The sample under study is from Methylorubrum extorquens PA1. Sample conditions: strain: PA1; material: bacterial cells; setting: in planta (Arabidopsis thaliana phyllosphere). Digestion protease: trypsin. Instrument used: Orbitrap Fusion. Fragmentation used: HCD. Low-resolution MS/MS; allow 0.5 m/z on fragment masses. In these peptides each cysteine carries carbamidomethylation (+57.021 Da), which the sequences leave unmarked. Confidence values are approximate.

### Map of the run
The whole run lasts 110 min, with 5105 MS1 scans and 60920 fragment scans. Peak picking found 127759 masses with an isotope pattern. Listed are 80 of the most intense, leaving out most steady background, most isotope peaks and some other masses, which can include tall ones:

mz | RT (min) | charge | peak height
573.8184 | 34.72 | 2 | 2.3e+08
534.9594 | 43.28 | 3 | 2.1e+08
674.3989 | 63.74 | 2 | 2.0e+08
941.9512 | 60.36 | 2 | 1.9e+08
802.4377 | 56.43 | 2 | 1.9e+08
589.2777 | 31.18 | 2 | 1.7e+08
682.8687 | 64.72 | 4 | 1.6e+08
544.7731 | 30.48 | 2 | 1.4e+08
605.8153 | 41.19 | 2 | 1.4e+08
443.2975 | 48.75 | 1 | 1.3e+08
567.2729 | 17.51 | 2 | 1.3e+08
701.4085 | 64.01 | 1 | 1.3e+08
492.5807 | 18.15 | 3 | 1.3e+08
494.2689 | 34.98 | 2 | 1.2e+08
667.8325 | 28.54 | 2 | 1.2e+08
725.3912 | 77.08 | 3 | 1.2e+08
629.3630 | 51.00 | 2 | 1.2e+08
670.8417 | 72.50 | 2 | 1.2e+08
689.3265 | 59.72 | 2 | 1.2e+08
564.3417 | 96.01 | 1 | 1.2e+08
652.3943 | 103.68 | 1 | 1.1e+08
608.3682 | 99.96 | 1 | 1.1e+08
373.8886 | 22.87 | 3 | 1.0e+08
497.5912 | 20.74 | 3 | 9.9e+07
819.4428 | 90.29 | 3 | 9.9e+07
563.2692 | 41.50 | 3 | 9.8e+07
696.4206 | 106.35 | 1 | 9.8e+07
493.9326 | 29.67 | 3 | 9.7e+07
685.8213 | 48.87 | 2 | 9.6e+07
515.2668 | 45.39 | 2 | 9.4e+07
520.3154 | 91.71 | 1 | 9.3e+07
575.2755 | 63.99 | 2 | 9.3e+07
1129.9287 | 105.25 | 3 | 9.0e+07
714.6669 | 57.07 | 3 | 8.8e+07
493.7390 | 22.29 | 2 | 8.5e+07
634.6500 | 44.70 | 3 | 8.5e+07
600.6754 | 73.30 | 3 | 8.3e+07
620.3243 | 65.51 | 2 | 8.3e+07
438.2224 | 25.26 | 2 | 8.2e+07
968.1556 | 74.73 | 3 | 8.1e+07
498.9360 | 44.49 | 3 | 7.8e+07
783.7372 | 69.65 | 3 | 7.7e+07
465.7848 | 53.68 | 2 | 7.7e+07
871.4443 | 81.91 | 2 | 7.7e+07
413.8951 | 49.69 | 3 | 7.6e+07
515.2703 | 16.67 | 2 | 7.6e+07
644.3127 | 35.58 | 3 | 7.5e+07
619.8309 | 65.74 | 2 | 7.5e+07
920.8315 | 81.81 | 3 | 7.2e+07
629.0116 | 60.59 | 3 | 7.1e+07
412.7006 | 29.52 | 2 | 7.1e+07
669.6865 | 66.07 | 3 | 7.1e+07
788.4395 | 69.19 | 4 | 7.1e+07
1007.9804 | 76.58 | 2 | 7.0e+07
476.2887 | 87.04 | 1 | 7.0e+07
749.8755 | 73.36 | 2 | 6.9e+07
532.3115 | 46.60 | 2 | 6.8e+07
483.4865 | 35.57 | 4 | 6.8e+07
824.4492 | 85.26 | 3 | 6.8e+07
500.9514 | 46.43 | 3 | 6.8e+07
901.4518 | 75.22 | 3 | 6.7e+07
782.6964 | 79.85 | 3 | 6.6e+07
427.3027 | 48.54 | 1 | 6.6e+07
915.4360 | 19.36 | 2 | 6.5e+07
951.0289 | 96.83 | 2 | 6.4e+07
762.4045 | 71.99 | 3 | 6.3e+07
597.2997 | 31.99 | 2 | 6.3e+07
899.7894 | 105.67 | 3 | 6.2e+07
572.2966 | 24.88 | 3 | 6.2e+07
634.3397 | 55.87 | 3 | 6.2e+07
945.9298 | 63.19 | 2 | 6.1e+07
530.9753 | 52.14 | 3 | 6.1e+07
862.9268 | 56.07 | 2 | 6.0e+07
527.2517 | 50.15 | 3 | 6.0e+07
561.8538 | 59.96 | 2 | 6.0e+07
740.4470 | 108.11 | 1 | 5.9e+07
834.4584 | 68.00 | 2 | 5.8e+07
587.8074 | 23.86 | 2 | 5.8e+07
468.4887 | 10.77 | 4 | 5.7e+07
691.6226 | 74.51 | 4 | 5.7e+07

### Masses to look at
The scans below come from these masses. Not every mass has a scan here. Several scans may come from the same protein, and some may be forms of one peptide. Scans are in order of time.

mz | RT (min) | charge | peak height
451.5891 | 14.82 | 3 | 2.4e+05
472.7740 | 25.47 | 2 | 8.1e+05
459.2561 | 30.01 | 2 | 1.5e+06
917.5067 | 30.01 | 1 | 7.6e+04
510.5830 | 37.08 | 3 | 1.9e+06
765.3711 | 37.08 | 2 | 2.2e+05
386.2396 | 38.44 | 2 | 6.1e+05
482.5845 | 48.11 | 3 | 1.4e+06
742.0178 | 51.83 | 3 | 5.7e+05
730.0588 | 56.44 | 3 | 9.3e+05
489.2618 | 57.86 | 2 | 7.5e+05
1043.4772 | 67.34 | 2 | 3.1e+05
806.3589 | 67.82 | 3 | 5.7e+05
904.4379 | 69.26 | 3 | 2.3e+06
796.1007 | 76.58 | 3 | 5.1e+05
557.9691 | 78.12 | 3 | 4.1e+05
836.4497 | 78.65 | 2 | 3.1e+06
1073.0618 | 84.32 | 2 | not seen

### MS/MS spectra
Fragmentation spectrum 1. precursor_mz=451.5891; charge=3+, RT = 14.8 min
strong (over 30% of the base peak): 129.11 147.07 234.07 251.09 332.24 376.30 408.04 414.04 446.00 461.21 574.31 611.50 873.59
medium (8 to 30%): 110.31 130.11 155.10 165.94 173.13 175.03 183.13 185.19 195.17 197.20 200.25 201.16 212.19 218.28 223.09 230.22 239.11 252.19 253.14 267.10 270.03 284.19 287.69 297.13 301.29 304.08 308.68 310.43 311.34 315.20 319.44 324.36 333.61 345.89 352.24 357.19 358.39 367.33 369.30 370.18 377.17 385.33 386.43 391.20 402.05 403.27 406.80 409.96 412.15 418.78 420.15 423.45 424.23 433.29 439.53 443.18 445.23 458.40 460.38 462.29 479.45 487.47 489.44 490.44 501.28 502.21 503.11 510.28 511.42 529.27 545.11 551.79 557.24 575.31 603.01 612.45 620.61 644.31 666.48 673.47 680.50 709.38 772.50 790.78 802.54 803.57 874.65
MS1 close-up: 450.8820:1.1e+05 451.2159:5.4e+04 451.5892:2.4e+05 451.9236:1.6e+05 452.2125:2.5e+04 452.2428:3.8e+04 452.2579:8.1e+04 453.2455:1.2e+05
Annotation: 147.07 y1 +K, 218.28 y2 +A, 332.24 y3 +N, 461.21 y4 +E, 574.31 y5 +L, 673.47 y6 +V, 802.54 y7 +E, 873.59 y8 +A, 501.28 y9^2 +K, 551.79 y10^2 +T, 620.61 y11^2 +H, 414.04 y11^3, 251.09 b2 +LH, 352.24 b3 +T, 680.50 b6 +KAE, 129.11 y1-H2O, 575.31 y5 13C, 874.65 y8 13C
Peptide candidates:
#1 LHTKAEVLENAK, probability 99%

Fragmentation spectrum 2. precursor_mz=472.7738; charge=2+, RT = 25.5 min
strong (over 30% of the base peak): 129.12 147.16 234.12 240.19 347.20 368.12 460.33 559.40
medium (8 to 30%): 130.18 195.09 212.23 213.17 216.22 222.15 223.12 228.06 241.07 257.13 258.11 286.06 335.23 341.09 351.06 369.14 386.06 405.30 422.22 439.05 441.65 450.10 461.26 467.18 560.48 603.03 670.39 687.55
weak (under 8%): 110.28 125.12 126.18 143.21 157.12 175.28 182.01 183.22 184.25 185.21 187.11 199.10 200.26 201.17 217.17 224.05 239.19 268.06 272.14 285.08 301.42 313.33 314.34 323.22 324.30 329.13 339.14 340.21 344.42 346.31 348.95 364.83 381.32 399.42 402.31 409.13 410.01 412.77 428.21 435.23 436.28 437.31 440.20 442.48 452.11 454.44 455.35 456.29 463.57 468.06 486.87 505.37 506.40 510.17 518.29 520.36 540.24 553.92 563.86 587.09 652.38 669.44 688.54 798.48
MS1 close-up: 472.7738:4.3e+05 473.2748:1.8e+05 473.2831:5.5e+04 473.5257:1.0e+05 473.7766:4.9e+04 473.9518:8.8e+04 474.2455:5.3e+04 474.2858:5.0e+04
Annotation: 147.16 y1 +K, 234.12 y2 +S, 347.20 y3 +I, 460.33 y4 +L, 559.40 y5 +V, 687.55 y6 +Q, 258.11 b2 +EQ, 386.06 b3 +Q, 129.12 y1-H2O, 216.22 y2-H2O, 669.44 y6-H2O, 670.39 y6-NH3, 240.19 b2-H2O, 368.12 b3-H2O, 467.18 b4-H2O, 461.26 y4 13C, 468.06 b4-H2O 13C, 560.48 y5 13C, 688.54 y6 13C
Peptide candidates:
#1 EQQVLISK, probability 99%

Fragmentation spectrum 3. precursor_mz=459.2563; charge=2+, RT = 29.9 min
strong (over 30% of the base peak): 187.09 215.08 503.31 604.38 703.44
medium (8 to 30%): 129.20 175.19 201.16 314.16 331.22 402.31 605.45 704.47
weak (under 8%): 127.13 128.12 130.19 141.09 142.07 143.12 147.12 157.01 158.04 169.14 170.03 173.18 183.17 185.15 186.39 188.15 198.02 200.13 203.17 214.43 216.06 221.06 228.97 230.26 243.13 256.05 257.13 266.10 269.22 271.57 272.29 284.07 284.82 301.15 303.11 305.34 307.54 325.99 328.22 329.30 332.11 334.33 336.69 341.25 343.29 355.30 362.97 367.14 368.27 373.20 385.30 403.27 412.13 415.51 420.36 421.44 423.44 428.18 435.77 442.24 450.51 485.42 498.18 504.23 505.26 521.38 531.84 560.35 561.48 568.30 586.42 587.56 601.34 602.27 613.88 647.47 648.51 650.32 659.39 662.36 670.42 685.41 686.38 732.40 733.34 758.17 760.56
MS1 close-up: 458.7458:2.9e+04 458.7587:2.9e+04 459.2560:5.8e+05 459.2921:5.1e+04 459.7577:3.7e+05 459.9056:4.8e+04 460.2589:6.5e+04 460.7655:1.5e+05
Annotation: 175.19 y1 +R, 331.22 y3 +GV, 402.31 y4 +A, 503.31 y5 +T, 604.38 y6 +T, 703.44 y7 +V, 215.08 b2 +DV, 314.16 b3 +V, 257.13 y2-NH3, 586.42 y6-H2O, 685.41 y7-H2O, 187.09 a2, 403.27 y4 13C, 504.23 y5 13C, 605.45 y6 13C, 704.47 y7 13C
Peptide candidates:
#1 DVVTTAGVR, probability 99%

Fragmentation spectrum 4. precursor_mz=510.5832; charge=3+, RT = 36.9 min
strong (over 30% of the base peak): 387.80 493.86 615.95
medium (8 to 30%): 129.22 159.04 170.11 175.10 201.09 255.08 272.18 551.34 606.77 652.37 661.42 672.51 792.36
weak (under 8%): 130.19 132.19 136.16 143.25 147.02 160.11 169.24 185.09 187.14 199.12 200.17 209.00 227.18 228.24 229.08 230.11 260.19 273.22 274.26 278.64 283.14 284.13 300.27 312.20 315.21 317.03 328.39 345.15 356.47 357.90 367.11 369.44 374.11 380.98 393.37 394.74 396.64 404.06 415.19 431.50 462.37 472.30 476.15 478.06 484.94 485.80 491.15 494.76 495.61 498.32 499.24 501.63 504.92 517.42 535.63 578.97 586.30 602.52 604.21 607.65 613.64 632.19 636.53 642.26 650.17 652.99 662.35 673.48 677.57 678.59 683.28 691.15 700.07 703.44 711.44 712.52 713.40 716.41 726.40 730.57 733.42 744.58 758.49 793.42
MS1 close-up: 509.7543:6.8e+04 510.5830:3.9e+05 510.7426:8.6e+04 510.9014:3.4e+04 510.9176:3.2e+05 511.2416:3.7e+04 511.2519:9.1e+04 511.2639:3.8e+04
Annotation: 175.10 y1 +R, 345.15 y3 +AV, 387.80 y7^2, 493.86 y9^2 +PD, 551.34 y10^2 +D, 615.95 y11^2 +E, 672.51 y12^2 +I, 606.77 y11-H2O^2, 272.18 a2, 159.04 imm W
Peptide candidates:
#1 WIEDPDGTRDAVR, probability 99%

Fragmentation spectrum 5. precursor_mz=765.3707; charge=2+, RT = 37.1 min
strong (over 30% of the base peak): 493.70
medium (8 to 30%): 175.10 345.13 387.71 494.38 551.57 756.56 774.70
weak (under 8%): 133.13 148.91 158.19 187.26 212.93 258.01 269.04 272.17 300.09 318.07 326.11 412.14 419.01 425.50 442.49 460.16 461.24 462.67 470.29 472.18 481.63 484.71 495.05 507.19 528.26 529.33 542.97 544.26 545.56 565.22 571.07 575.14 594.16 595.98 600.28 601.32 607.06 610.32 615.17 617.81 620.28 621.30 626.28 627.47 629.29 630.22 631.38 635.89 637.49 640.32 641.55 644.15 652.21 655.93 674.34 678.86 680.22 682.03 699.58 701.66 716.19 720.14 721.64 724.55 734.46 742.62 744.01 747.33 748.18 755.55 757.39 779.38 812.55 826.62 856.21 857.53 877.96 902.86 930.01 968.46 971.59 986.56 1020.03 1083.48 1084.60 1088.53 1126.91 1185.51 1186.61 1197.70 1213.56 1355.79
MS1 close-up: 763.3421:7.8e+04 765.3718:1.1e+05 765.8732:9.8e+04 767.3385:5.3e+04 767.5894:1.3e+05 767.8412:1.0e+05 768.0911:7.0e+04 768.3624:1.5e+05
Same neutral mass as scan 4, at another charge and at about the same time. Shared peaks include scan 4's y1, y3, y7^2, y9^2 and y10^2.
Annotation: 175.10 y1 +R, 345.13 y3 +AV, 460.16 y4 +D, 774.70 y7 +GTR, 387.71 y7^2, 986.56 y9 +PD, 493.70 y9^2, 551.57 y10^2 +D, 300.09 b2 +WI, 544.26 b4 +ED, 1185.51 b10, 1355.79 b12 +AV, 968.46 y9-H2O, 1083.48 y10-H2O, 1213.56 y11-NH3, 272.17 a2, 756.56 p-H2O^2, 1186.61 b10 13C
Peptide candidates:
#1 WIEDPDGTRDAVR, probability 99%

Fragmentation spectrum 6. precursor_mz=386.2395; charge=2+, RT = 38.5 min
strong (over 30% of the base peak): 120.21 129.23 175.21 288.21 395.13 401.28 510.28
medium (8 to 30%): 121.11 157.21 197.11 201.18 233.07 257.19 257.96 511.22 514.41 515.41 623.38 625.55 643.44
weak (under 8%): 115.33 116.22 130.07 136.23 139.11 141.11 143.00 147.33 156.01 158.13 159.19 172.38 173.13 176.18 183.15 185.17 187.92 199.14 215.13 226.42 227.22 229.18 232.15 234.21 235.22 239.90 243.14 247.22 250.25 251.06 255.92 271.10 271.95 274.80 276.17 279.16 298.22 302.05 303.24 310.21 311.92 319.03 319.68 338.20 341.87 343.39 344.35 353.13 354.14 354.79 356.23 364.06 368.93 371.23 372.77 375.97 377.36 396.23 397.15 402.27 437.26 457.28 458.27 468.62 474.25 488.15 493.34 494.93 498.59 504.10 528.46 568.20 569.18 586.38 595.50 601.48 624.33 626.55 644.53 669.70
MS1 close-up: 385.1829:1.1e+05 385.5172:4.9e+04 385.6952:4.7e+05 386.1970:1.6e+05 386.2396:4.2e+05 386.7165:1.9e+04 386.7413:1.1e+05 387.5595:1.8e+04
Annotation: 175.21 y1 +R, 288.21 y2 +I, 401.28 y3 +I, 514.41 y4 +L, 643.44 y5 +E, 129.23 b2 +GA, 371.23 b4 +EL, 157.21 y1-H2O, 353.13 b4-H2O, 402.27 y3 13C, 644.53 y5 13C
Peptide candidates:
#1 GAELIIR, probability 80%

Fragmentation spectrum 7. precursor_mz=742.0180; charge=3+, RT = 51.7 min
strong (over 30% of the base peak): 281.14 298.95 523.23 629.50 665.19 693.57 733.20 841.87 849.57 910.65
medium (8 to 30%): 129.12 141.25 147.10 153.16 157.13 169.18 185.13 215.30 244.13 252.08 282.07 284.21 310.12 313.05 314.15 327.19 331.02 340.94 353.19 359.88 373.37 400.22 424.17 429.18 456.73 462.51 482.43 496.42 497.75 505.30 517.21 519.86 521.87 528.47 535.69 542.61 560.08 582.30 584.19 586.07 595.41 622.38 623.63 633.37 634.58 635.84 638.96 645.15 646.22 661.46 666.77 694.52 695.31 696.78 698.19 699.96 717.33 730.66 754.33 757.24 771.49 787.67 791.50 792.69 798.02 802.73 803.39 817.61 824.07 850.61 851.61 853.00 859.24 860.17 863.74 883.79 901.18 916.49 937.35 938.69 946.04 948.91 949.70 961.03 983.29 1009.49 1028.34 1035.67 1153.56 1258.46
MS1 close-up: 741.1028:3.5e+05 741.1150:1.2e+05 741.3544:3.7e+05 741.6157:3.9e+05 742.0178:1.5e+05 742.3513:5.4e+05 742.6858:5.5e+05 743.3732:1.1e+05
Annotation: 147.10 y1 +K, 310.12 y2 +Y, 424.17 y3 +N, 523.23 y4 +V, 622.38 y5 +V, 693.57 y6 +A, 849.57 y8 +GV, 1035.67 y10 +SV, 400.22 b3 +MMH, 859.24 b8, 595.41 b11^2 +SQD, 638.96 b12^2 +S, 901.18 b18^2, 129.12 y1-H2O, 505.30 y4-H2O, 754.33 b7-H2O, 694.52 y6 13C, 850.61 y8 13C
Peptide candidates:
#1 MMHGDISSSQDSVGVAVVNYK, probability 99%

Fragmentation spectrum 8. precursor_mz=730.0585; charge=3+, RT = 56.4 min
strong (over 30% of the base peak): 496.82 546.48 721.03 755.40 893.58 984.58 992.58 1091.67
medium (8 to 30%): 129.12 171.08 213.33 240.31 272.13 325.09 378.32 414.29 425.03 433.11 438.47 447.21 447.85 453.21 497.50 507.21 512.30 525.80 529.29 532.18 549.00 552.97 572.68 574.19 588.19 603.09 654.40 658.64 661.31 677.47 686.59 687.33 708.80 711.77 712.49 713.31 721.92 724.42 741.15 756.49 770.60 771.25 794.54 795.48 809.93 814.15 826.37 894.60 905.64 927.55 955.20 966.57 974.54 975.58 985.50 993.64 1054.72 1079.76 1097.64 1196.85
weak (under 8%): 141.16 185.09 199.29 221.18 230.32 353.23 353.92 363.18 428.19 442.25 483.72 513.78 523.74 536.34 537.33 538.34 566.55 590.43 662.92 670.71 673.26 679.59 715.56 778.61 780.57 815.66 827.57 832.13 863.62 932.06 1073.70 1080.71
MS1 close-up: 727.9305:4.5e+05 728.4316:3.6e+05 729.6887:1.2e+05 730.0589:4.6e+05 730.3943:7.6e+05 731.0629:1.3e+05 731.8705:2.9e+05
Annotation: 272.13 y2 +PR, 414.29 y4 +AA, 529.29 y5 +D, 755.40 y7 +PE, 378.32 y7^2, 826.37 y8 +A, 927.55 y9 +T, 984.58 y10 +G, 1097.64 y11 +I, 794.54 b8, 893.58 b9 +V, 992.58 b10 +V, 496.82 b10^2, 1091.67 b11 +V, 546.48 b11^2, 603.09 b12^2 +I, 512.30 y5-NH3, 363.18 b4-H2O, 974.54 b10-H2O, 1073.70 b11-H2O, 537.33 b11-H2O^2, 353.23 a4, 724.42 p-H2O^3, 756.49 y7 13C, 894.60 b9 13C, 985.50 y10 13C, 993.64 b10 13C
Peptide candidates:
#1 EGPPKGEVVVVIGTAPEDAAPR, probability 99%

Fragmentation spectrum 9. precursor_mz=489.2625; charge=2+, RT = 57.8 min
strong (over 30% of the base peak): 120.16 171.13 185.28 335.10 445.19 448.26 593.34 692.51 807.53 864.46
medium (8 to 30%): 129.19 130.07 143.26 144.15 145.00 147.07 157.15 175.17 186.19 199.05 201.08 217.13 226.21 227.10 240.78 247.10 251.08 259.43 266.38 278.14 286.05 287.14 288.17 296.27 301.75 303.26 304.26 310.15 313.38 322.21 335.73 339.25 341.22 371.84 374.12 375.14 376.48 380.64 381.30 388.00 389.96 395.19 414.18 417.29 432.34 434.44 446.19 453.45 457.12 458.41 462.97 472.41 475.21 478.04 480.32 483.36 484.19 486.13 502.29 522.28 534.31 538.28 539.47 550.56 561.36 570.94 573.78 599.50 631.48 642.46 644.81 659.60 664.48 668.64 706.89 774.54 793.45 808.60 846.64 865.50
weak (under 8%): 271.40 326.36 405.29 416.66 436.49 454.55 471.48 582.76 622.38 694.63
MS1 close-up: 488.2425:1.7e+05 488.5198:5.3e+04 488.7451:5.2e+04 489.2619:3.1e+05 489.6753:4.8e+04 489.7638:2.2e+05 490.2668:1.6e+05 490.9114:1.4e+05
Annotation: 147.07 y1 +K, 278.14 y2 +M, 335.10 y3 +G, 448.26 y4 +I, 561.36 y5 +I, 692.51 y6 +M, 807.53 y7 +D, 864.46 y8 +G, 171.13 b2 +IG, 286.05 b3 +D, 480.32 p-H2O^2, 808.60 y7 13C, 865.50 y8 13C
Peptide candidates:
#1 IGDMIIGMK, probability 99%

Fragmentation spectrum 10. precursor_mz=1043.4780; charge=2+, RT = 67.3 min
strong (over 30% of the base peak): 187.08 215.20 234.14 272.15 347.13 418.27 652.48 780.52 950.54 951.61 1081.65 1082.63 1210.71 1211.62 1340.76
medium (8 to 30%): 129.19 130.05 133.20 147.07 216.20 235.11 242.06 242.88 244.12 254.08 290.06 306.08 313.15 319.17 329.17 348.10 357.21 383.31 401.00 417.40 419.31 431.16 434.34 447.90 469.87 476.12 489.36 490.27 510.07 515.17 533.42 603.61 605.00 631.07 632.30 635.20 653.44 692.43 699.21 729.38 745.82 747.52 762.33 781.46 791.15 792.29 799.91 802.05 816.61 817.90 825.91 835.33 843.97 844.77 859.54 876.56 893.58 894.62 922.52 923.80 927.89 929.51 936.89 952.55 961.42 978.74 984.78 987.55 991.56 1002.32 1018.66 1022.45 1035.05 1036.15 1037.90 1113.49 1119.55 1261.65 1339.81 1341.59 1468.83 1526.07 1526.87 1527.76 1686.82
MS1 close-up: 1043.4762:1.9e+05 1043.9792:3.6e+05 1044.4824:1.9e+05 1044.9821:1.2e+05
Annotation: 147.07 y1 +K, 234.14 y2 +S, 347.13 y3 +L, 418.27 y4 +A, 489.36 y5 +A, 652.48 y6 +Y, 780.52 y7 +Q, 893.58 y8 +I, 950.54 y9 +G, 1081.65 y10 +M, 1210.71 y11 +E, 1339.81 y12 +E, 1468.83 y13 +E, 215.20 b2 +TL, 272.15 b3 +G, 129.19 y1-H2O, 383.31 b4-H2O, 729.38 b7-H2O, 187.08 a2, 876.56 y8-NH3 or b8, 419.31 y4 13C, 490.27 y5 13C, 781.46 y7 13C, 894.62 y8 13C
Peptide candidates:
#1 TLGECGEEEMGIQYAALSK, probability 99%

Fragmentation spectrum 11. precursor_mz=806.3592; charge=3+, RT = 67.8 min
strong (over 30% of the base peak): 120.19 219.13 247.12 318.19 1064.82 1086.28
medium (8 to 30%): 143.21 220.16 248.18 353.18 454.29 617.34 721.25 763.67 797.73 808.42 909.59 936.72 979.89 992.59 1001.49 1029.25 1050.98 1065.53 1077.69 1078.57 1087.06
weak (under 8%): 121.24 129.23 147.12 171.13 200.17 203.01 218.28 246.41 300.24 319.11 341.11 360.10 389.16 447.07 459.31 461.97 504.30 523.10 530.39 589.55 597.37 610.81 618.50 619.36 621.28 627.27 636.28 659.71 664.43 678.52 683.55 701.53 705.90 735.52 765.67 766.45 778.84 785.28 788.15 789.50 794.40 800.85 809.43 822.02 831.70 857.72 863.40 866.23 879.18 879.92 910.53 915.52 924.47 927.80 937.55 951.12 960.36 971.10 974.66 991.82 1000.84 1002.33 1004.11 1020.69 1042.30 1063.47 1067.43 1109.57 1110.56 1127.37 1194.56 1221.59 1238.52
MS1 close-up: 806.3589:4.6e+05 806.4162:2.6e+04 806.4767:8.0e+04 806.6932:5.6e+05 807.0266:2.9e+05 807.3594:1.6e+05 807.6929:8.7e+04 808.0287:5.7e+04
Annotation: no ion series assigned
Peptide candidates: no peptide assigned

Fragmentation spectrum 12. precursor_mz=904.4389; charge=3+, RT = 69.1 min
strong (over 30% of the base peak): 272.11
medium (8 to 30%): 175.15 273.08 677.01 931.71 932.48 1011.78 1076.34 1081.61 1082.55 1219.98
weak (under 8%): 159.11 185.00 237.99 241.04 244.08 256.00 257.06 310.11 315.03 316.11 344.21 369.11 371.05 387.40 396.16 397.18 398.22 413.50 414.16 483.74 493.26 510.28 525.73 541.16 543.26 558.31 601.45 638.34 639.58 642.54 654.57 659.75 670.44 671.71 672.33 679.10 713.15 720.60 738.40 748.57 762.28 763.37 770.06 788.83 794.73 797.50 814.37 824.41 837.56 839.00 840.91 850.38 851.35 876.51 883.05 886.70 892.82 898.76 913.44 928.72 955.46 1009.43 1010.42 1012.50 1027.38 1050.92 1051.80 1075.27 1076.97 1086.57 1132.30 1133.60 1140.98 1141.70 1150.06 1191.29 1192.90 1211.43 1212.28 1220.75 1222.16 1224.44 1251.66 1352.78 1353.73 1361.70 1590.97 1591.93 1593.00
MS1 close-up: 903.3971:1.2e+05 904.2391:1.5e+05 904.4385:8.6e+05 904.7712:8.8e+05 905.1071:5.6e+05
Annotation: 272.11 y2 +PR, 638.34 y6, 824.41 y8 +GE, 1009.43 y10 +GK, 1352.78 y13 +PFV, 677.01 y13^2, 883.05 y17^2, 931.71 y18^2 +P, 1011.78 y19^2 +C, 1076.34 y20^2 +E, 1191.29 y22^2 +TE, 1219.98 y23^2 +G, 850.38 b8, 543.26 b6-H2O, 175.15 y1 or b2, 1010.42 y10 13C, 1353.73 y13 13C
Peptide candidates:
#1 SSVGTEECPIEGIPFVGKGEGPPDPR, probability 99%

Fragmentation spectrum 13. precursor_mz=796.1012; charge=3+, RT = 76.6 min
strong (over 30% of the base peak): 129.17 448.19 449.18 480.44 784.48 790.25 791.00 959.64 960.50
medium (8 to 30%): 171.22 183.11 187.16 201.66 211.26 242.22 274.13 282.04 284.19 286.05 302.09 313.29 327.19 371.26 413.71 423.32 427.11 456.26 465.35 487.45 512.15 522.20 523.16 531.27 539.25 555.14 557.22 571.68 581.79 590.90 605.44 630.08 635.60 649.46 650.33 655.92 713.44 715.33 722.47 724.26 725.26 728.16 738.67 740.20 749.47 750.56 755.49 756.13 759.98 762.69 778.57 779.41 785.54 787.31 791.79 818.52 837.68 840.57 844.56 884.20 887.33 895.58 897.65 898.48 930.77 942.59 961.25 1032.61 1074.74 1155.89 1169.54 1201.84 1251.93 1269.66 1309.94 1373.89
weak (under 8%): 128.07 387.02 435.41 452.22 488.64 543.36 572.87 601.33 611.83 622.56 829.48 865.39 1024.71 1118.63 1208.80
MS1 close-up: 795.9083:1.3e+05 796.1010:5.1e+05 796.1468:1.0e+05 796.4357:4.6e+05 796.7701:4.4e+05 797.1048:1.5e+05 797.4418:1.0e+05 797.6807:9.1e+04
Annotation: 448.19 y4, 650.33 y6 +SD, 749.47 y7 +V, 959.64 y9 +PL, 480.44 y9^2, 837.68 y17^2, 242.22 b2 +LK, 313.29 b3 +A, 713.44 b7, 784.48 b8 +A, 897.65 b9 +L, 635.60 b13^2, 129.17 y1-H2O, 844.56 y8-H2O, 942.59 y9-NH3, 961.25 b20-H2O^2, 790.25 p-H2O^3, 449.18 y4 13C, 785.54 b8 13C
Peptide candidates:
#1 LKAGETLALVSDAGTPLVSDPGFK, probability 99%

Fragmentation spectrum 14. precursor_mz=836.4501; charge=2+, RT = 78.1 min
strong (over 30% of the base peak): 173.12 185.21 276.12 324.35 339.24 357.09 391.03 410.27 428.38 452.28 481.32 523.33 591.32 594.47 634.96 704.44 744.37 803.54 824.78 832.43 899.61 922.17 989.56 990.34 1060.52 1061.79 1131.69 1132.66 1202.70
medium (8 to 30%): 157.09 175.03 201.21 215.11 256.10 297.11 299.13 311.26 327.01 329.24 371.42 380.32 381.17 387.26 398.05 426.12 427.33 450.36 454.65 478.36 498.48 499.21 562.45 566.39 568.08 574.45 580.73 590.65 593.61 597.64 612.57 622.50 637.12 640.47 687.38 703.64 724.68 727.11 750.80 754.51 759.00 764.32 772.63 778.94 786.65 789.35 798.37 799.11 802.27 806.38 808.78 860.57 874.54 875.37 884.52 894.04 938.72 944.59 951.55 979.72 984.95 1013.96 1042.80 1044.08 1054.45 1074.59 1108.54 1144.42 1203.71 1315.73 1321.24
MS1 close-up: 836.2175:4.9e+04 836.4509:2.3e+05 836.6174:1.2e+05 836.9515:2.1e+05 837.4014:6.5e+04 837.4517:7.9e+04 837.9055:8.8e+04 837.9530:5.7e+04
Annotation: 175.03 y1 +R, 276.12 y2 +T, 391.03 y3 +D, 591.32 y5 +AE, 704.44 y6 +L, 803.54 y7 +V, 874.54 y8 +A, 989.56 y9 +D, 1060.52 y10 +A, 1131.69 y11 +A, 566.39 y11^2, 1202.70 y12 +A, 1315.73 y13 +L, 744.37 y15^2 +AT, 185.21 b2 +AL, 256.10 b3 +A, 357.09 b4 +T, 612.57 b7 +LAA, 798.37 b9 +AD, 687.38 y6-NH3, 339.24 b4-H2O, 452.28 b5-H2O, 523.33 b6-H2O, 594.47 b7-H2O, 329.24 a4, 157.09 a2 or y1-H2O, 875.37 y8 13C, 1132.66 y11 13C, 1203.71 y12 13C
Peptide candidates:
#1 ALATLAAADAVLAEDTR, probability 99%

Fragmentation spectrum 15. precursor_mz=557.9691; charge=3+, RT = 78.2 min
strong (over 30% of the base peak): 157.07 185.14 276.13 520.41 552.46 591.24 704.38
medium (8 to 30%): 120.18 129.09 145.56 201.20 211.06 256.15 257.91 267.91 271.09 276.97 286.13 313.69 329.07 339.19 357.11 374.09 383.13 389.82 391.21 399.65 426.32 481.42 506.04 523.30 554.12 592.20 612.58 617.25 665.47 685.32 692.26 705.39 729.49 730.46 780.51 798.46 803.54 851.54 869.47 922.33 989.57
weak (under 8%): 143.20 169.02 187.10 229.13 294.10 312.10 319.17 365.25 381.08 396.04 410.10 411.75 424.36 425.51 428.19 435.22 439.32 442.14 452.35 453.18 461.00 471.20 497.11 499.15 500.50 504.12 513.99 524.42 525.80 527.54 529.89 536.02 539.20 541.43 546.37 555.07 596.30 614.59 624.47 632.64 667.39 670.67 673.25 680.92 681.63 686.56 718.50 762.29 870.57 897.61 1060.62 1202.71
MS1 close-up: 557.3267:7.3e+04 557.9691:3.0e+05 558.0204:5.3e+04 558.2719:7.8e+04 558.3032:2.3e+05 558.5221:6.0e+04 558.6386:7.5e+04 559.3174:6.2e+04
The same neutral mass as scan 14, at another charge and at about the same time. Recurring here: that scan's y2, y3, y5, y6, y7, y9, y10 and y12.
Annotation: 276.13 y2 +TR, 391.21 y3 +D, 520.41 y4 +E, 591.24 y5 +A, 704.38 y6 +L, 803.54 y7 +V, 989.57 y9 +DA, 1060.62 y10 +A, 1202.71 y12 +AA, 185.14 b2 +AL, 256.15 b3 +A, 357.11 b4 +T, 798.46 b9, 399.65 b9^2, 869.47 b10 +A, 435.22 b10^2, 339.19 b4-H2O, 452.35 b5-H2O, 523.30 b6-H2O, 426.32 b10-H2O^2, 157.07 y1-H2O or a2, 592.20 y5 13C, 705.39 y6 13C, 870.57 b10 13C
Peptide candidates:
#1 ALATLAAADAVLAEDTR, probability 99%

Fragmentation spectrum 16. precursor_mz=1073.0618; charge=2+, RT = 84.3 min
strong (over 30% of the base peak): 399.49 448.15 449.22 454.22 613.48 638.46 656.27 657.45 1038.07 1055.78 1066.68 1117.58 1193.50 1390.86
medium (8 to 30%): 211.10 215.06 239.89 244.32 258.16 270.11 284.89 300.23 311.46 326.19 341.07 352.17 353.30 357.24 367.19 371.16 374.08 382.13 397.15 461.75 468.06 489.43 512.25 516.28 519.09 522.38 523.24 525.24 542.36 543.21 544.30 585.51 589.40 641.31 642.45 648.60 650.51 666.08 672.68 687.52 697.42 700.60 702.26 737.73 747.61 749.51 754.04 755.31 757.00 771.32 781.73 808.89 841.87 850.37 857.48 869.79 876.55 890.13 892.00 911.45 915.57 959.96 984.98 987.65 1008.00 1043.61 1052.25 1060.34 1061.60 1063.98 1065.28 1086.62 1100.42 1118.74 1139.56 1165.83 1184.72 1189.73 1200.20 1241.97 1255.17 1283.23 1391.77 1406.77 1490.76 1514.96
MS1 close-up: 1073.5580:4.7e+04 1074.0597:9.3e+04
Compared with scan 13, this peptide measures about 241.17 Da lighter. The peaks in common include scan 13's y4 and y7. Moved by the same mass: that scan's b8 to 543.21 (b6 here), b9 to 656.27 (b7 here).
Annotation: 448.15 y4, 749.51 y7 +VSD, 1060.34 y10 +TPL, 1117.58 y11 +G, 1390.86 y14 +SDA, 258.16 b3 +AGE, 543.21 b6 +TLA, 656.27 b7 +L, 755.31 b8 +V, 341.07 b4-H2O, 454.22 b5-H2O, 525.24 b6-H2O, 638.46 b7-H2O, 1063.98 p-H2O^2, 449.22 y4 13C, 1118.74 y11 13C, 1391.77 y14 13C
Peptide candidates:
#1 AGETLALVSDAGTPLVSDPGFK, probability 99%

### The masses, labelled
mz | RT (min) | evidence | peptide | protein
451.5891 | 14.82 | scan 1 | LHTKAEVLENAK | Aliphatic amidase (A0AAX3WAF5)
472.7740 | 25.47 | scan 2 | EQQVLISK | Aliphatic amidase (A0AAX3WAF5)
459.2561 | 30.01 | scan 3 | DVVTTAGVR | CoxB-like protein (A0A2N9ALJ1)
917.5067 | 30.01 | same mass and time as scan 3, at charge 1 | DVVTTAGVR | CoxB-like protein (A0A2N9ALJ1)
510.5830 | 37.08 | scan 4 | WIEDPDGTRDAVR | Aliphatic amidase (A0AAX3WAF5)
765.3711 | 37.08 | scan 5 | WIEDPDGTRDAVR | Aliphatic amidase (A0AAX3WAF5)
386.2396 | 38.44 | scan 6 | GAELIIR (uncertain) | Aliphatic amidase (A0AAX3WAF5), if the peptide is right
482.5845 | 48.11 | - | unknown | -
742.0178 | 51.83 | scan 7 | MMHGDISSSQDSVGVAVVNYK | Aliphatic amidase (A0AAX3WAF5)
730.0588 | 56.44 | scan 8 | EGPPKGEVVVVIGTAPEDAAPR | rmsL
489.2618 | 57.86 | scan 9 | IGDMIIGMK | Aliphatic amidase (A0AAX3WAF5)
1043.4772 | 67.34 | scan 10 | TLGECGEEEMGIQYAALSK | Aliphatic amidase (A0AAX3WAF5)
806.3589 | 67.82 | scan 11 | unknown | -
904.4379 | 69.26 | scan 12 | SSVGTEECPIEGIPFVGKGEGPPDPR | Aliphatic amidase (A0AAX3WAF5)
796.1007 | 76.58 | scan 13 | LKAGETLALVSDAGTPLVSDPGFK | rmsL
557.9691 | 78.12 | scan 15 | ALATLAAADAVLAEDTR | rmsL
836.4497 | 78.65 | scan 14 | ALATLAAADAVLAEDTR | rmsL
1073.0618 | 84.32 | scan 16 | AGETLALVSDAGTPLVSDPGFK | rmsL

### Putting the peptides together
- Scans 1, 2, 4, 5, 7, 9, 10 and 12: 7 peptides of Aliphatic amidase (KEC54_18560, A0AAX3WAF5, Methylorubrum extorquens). These scans cover residues 1-21, 25-36, 38-46, 198-205, 242-260, 308-320 and 325-350 of its 350 residues. Scan 6 may belong here too.
- Scans 8, 13, 14, 15 and 16: 4 peptides of Ribosomal RNA small subunit methyltransferase I (rmsL, A0A2N9AZ64, Methylorubrum extorquens). These scans cover residues 52-68, 102-125 and 241-262 of its 316 residues.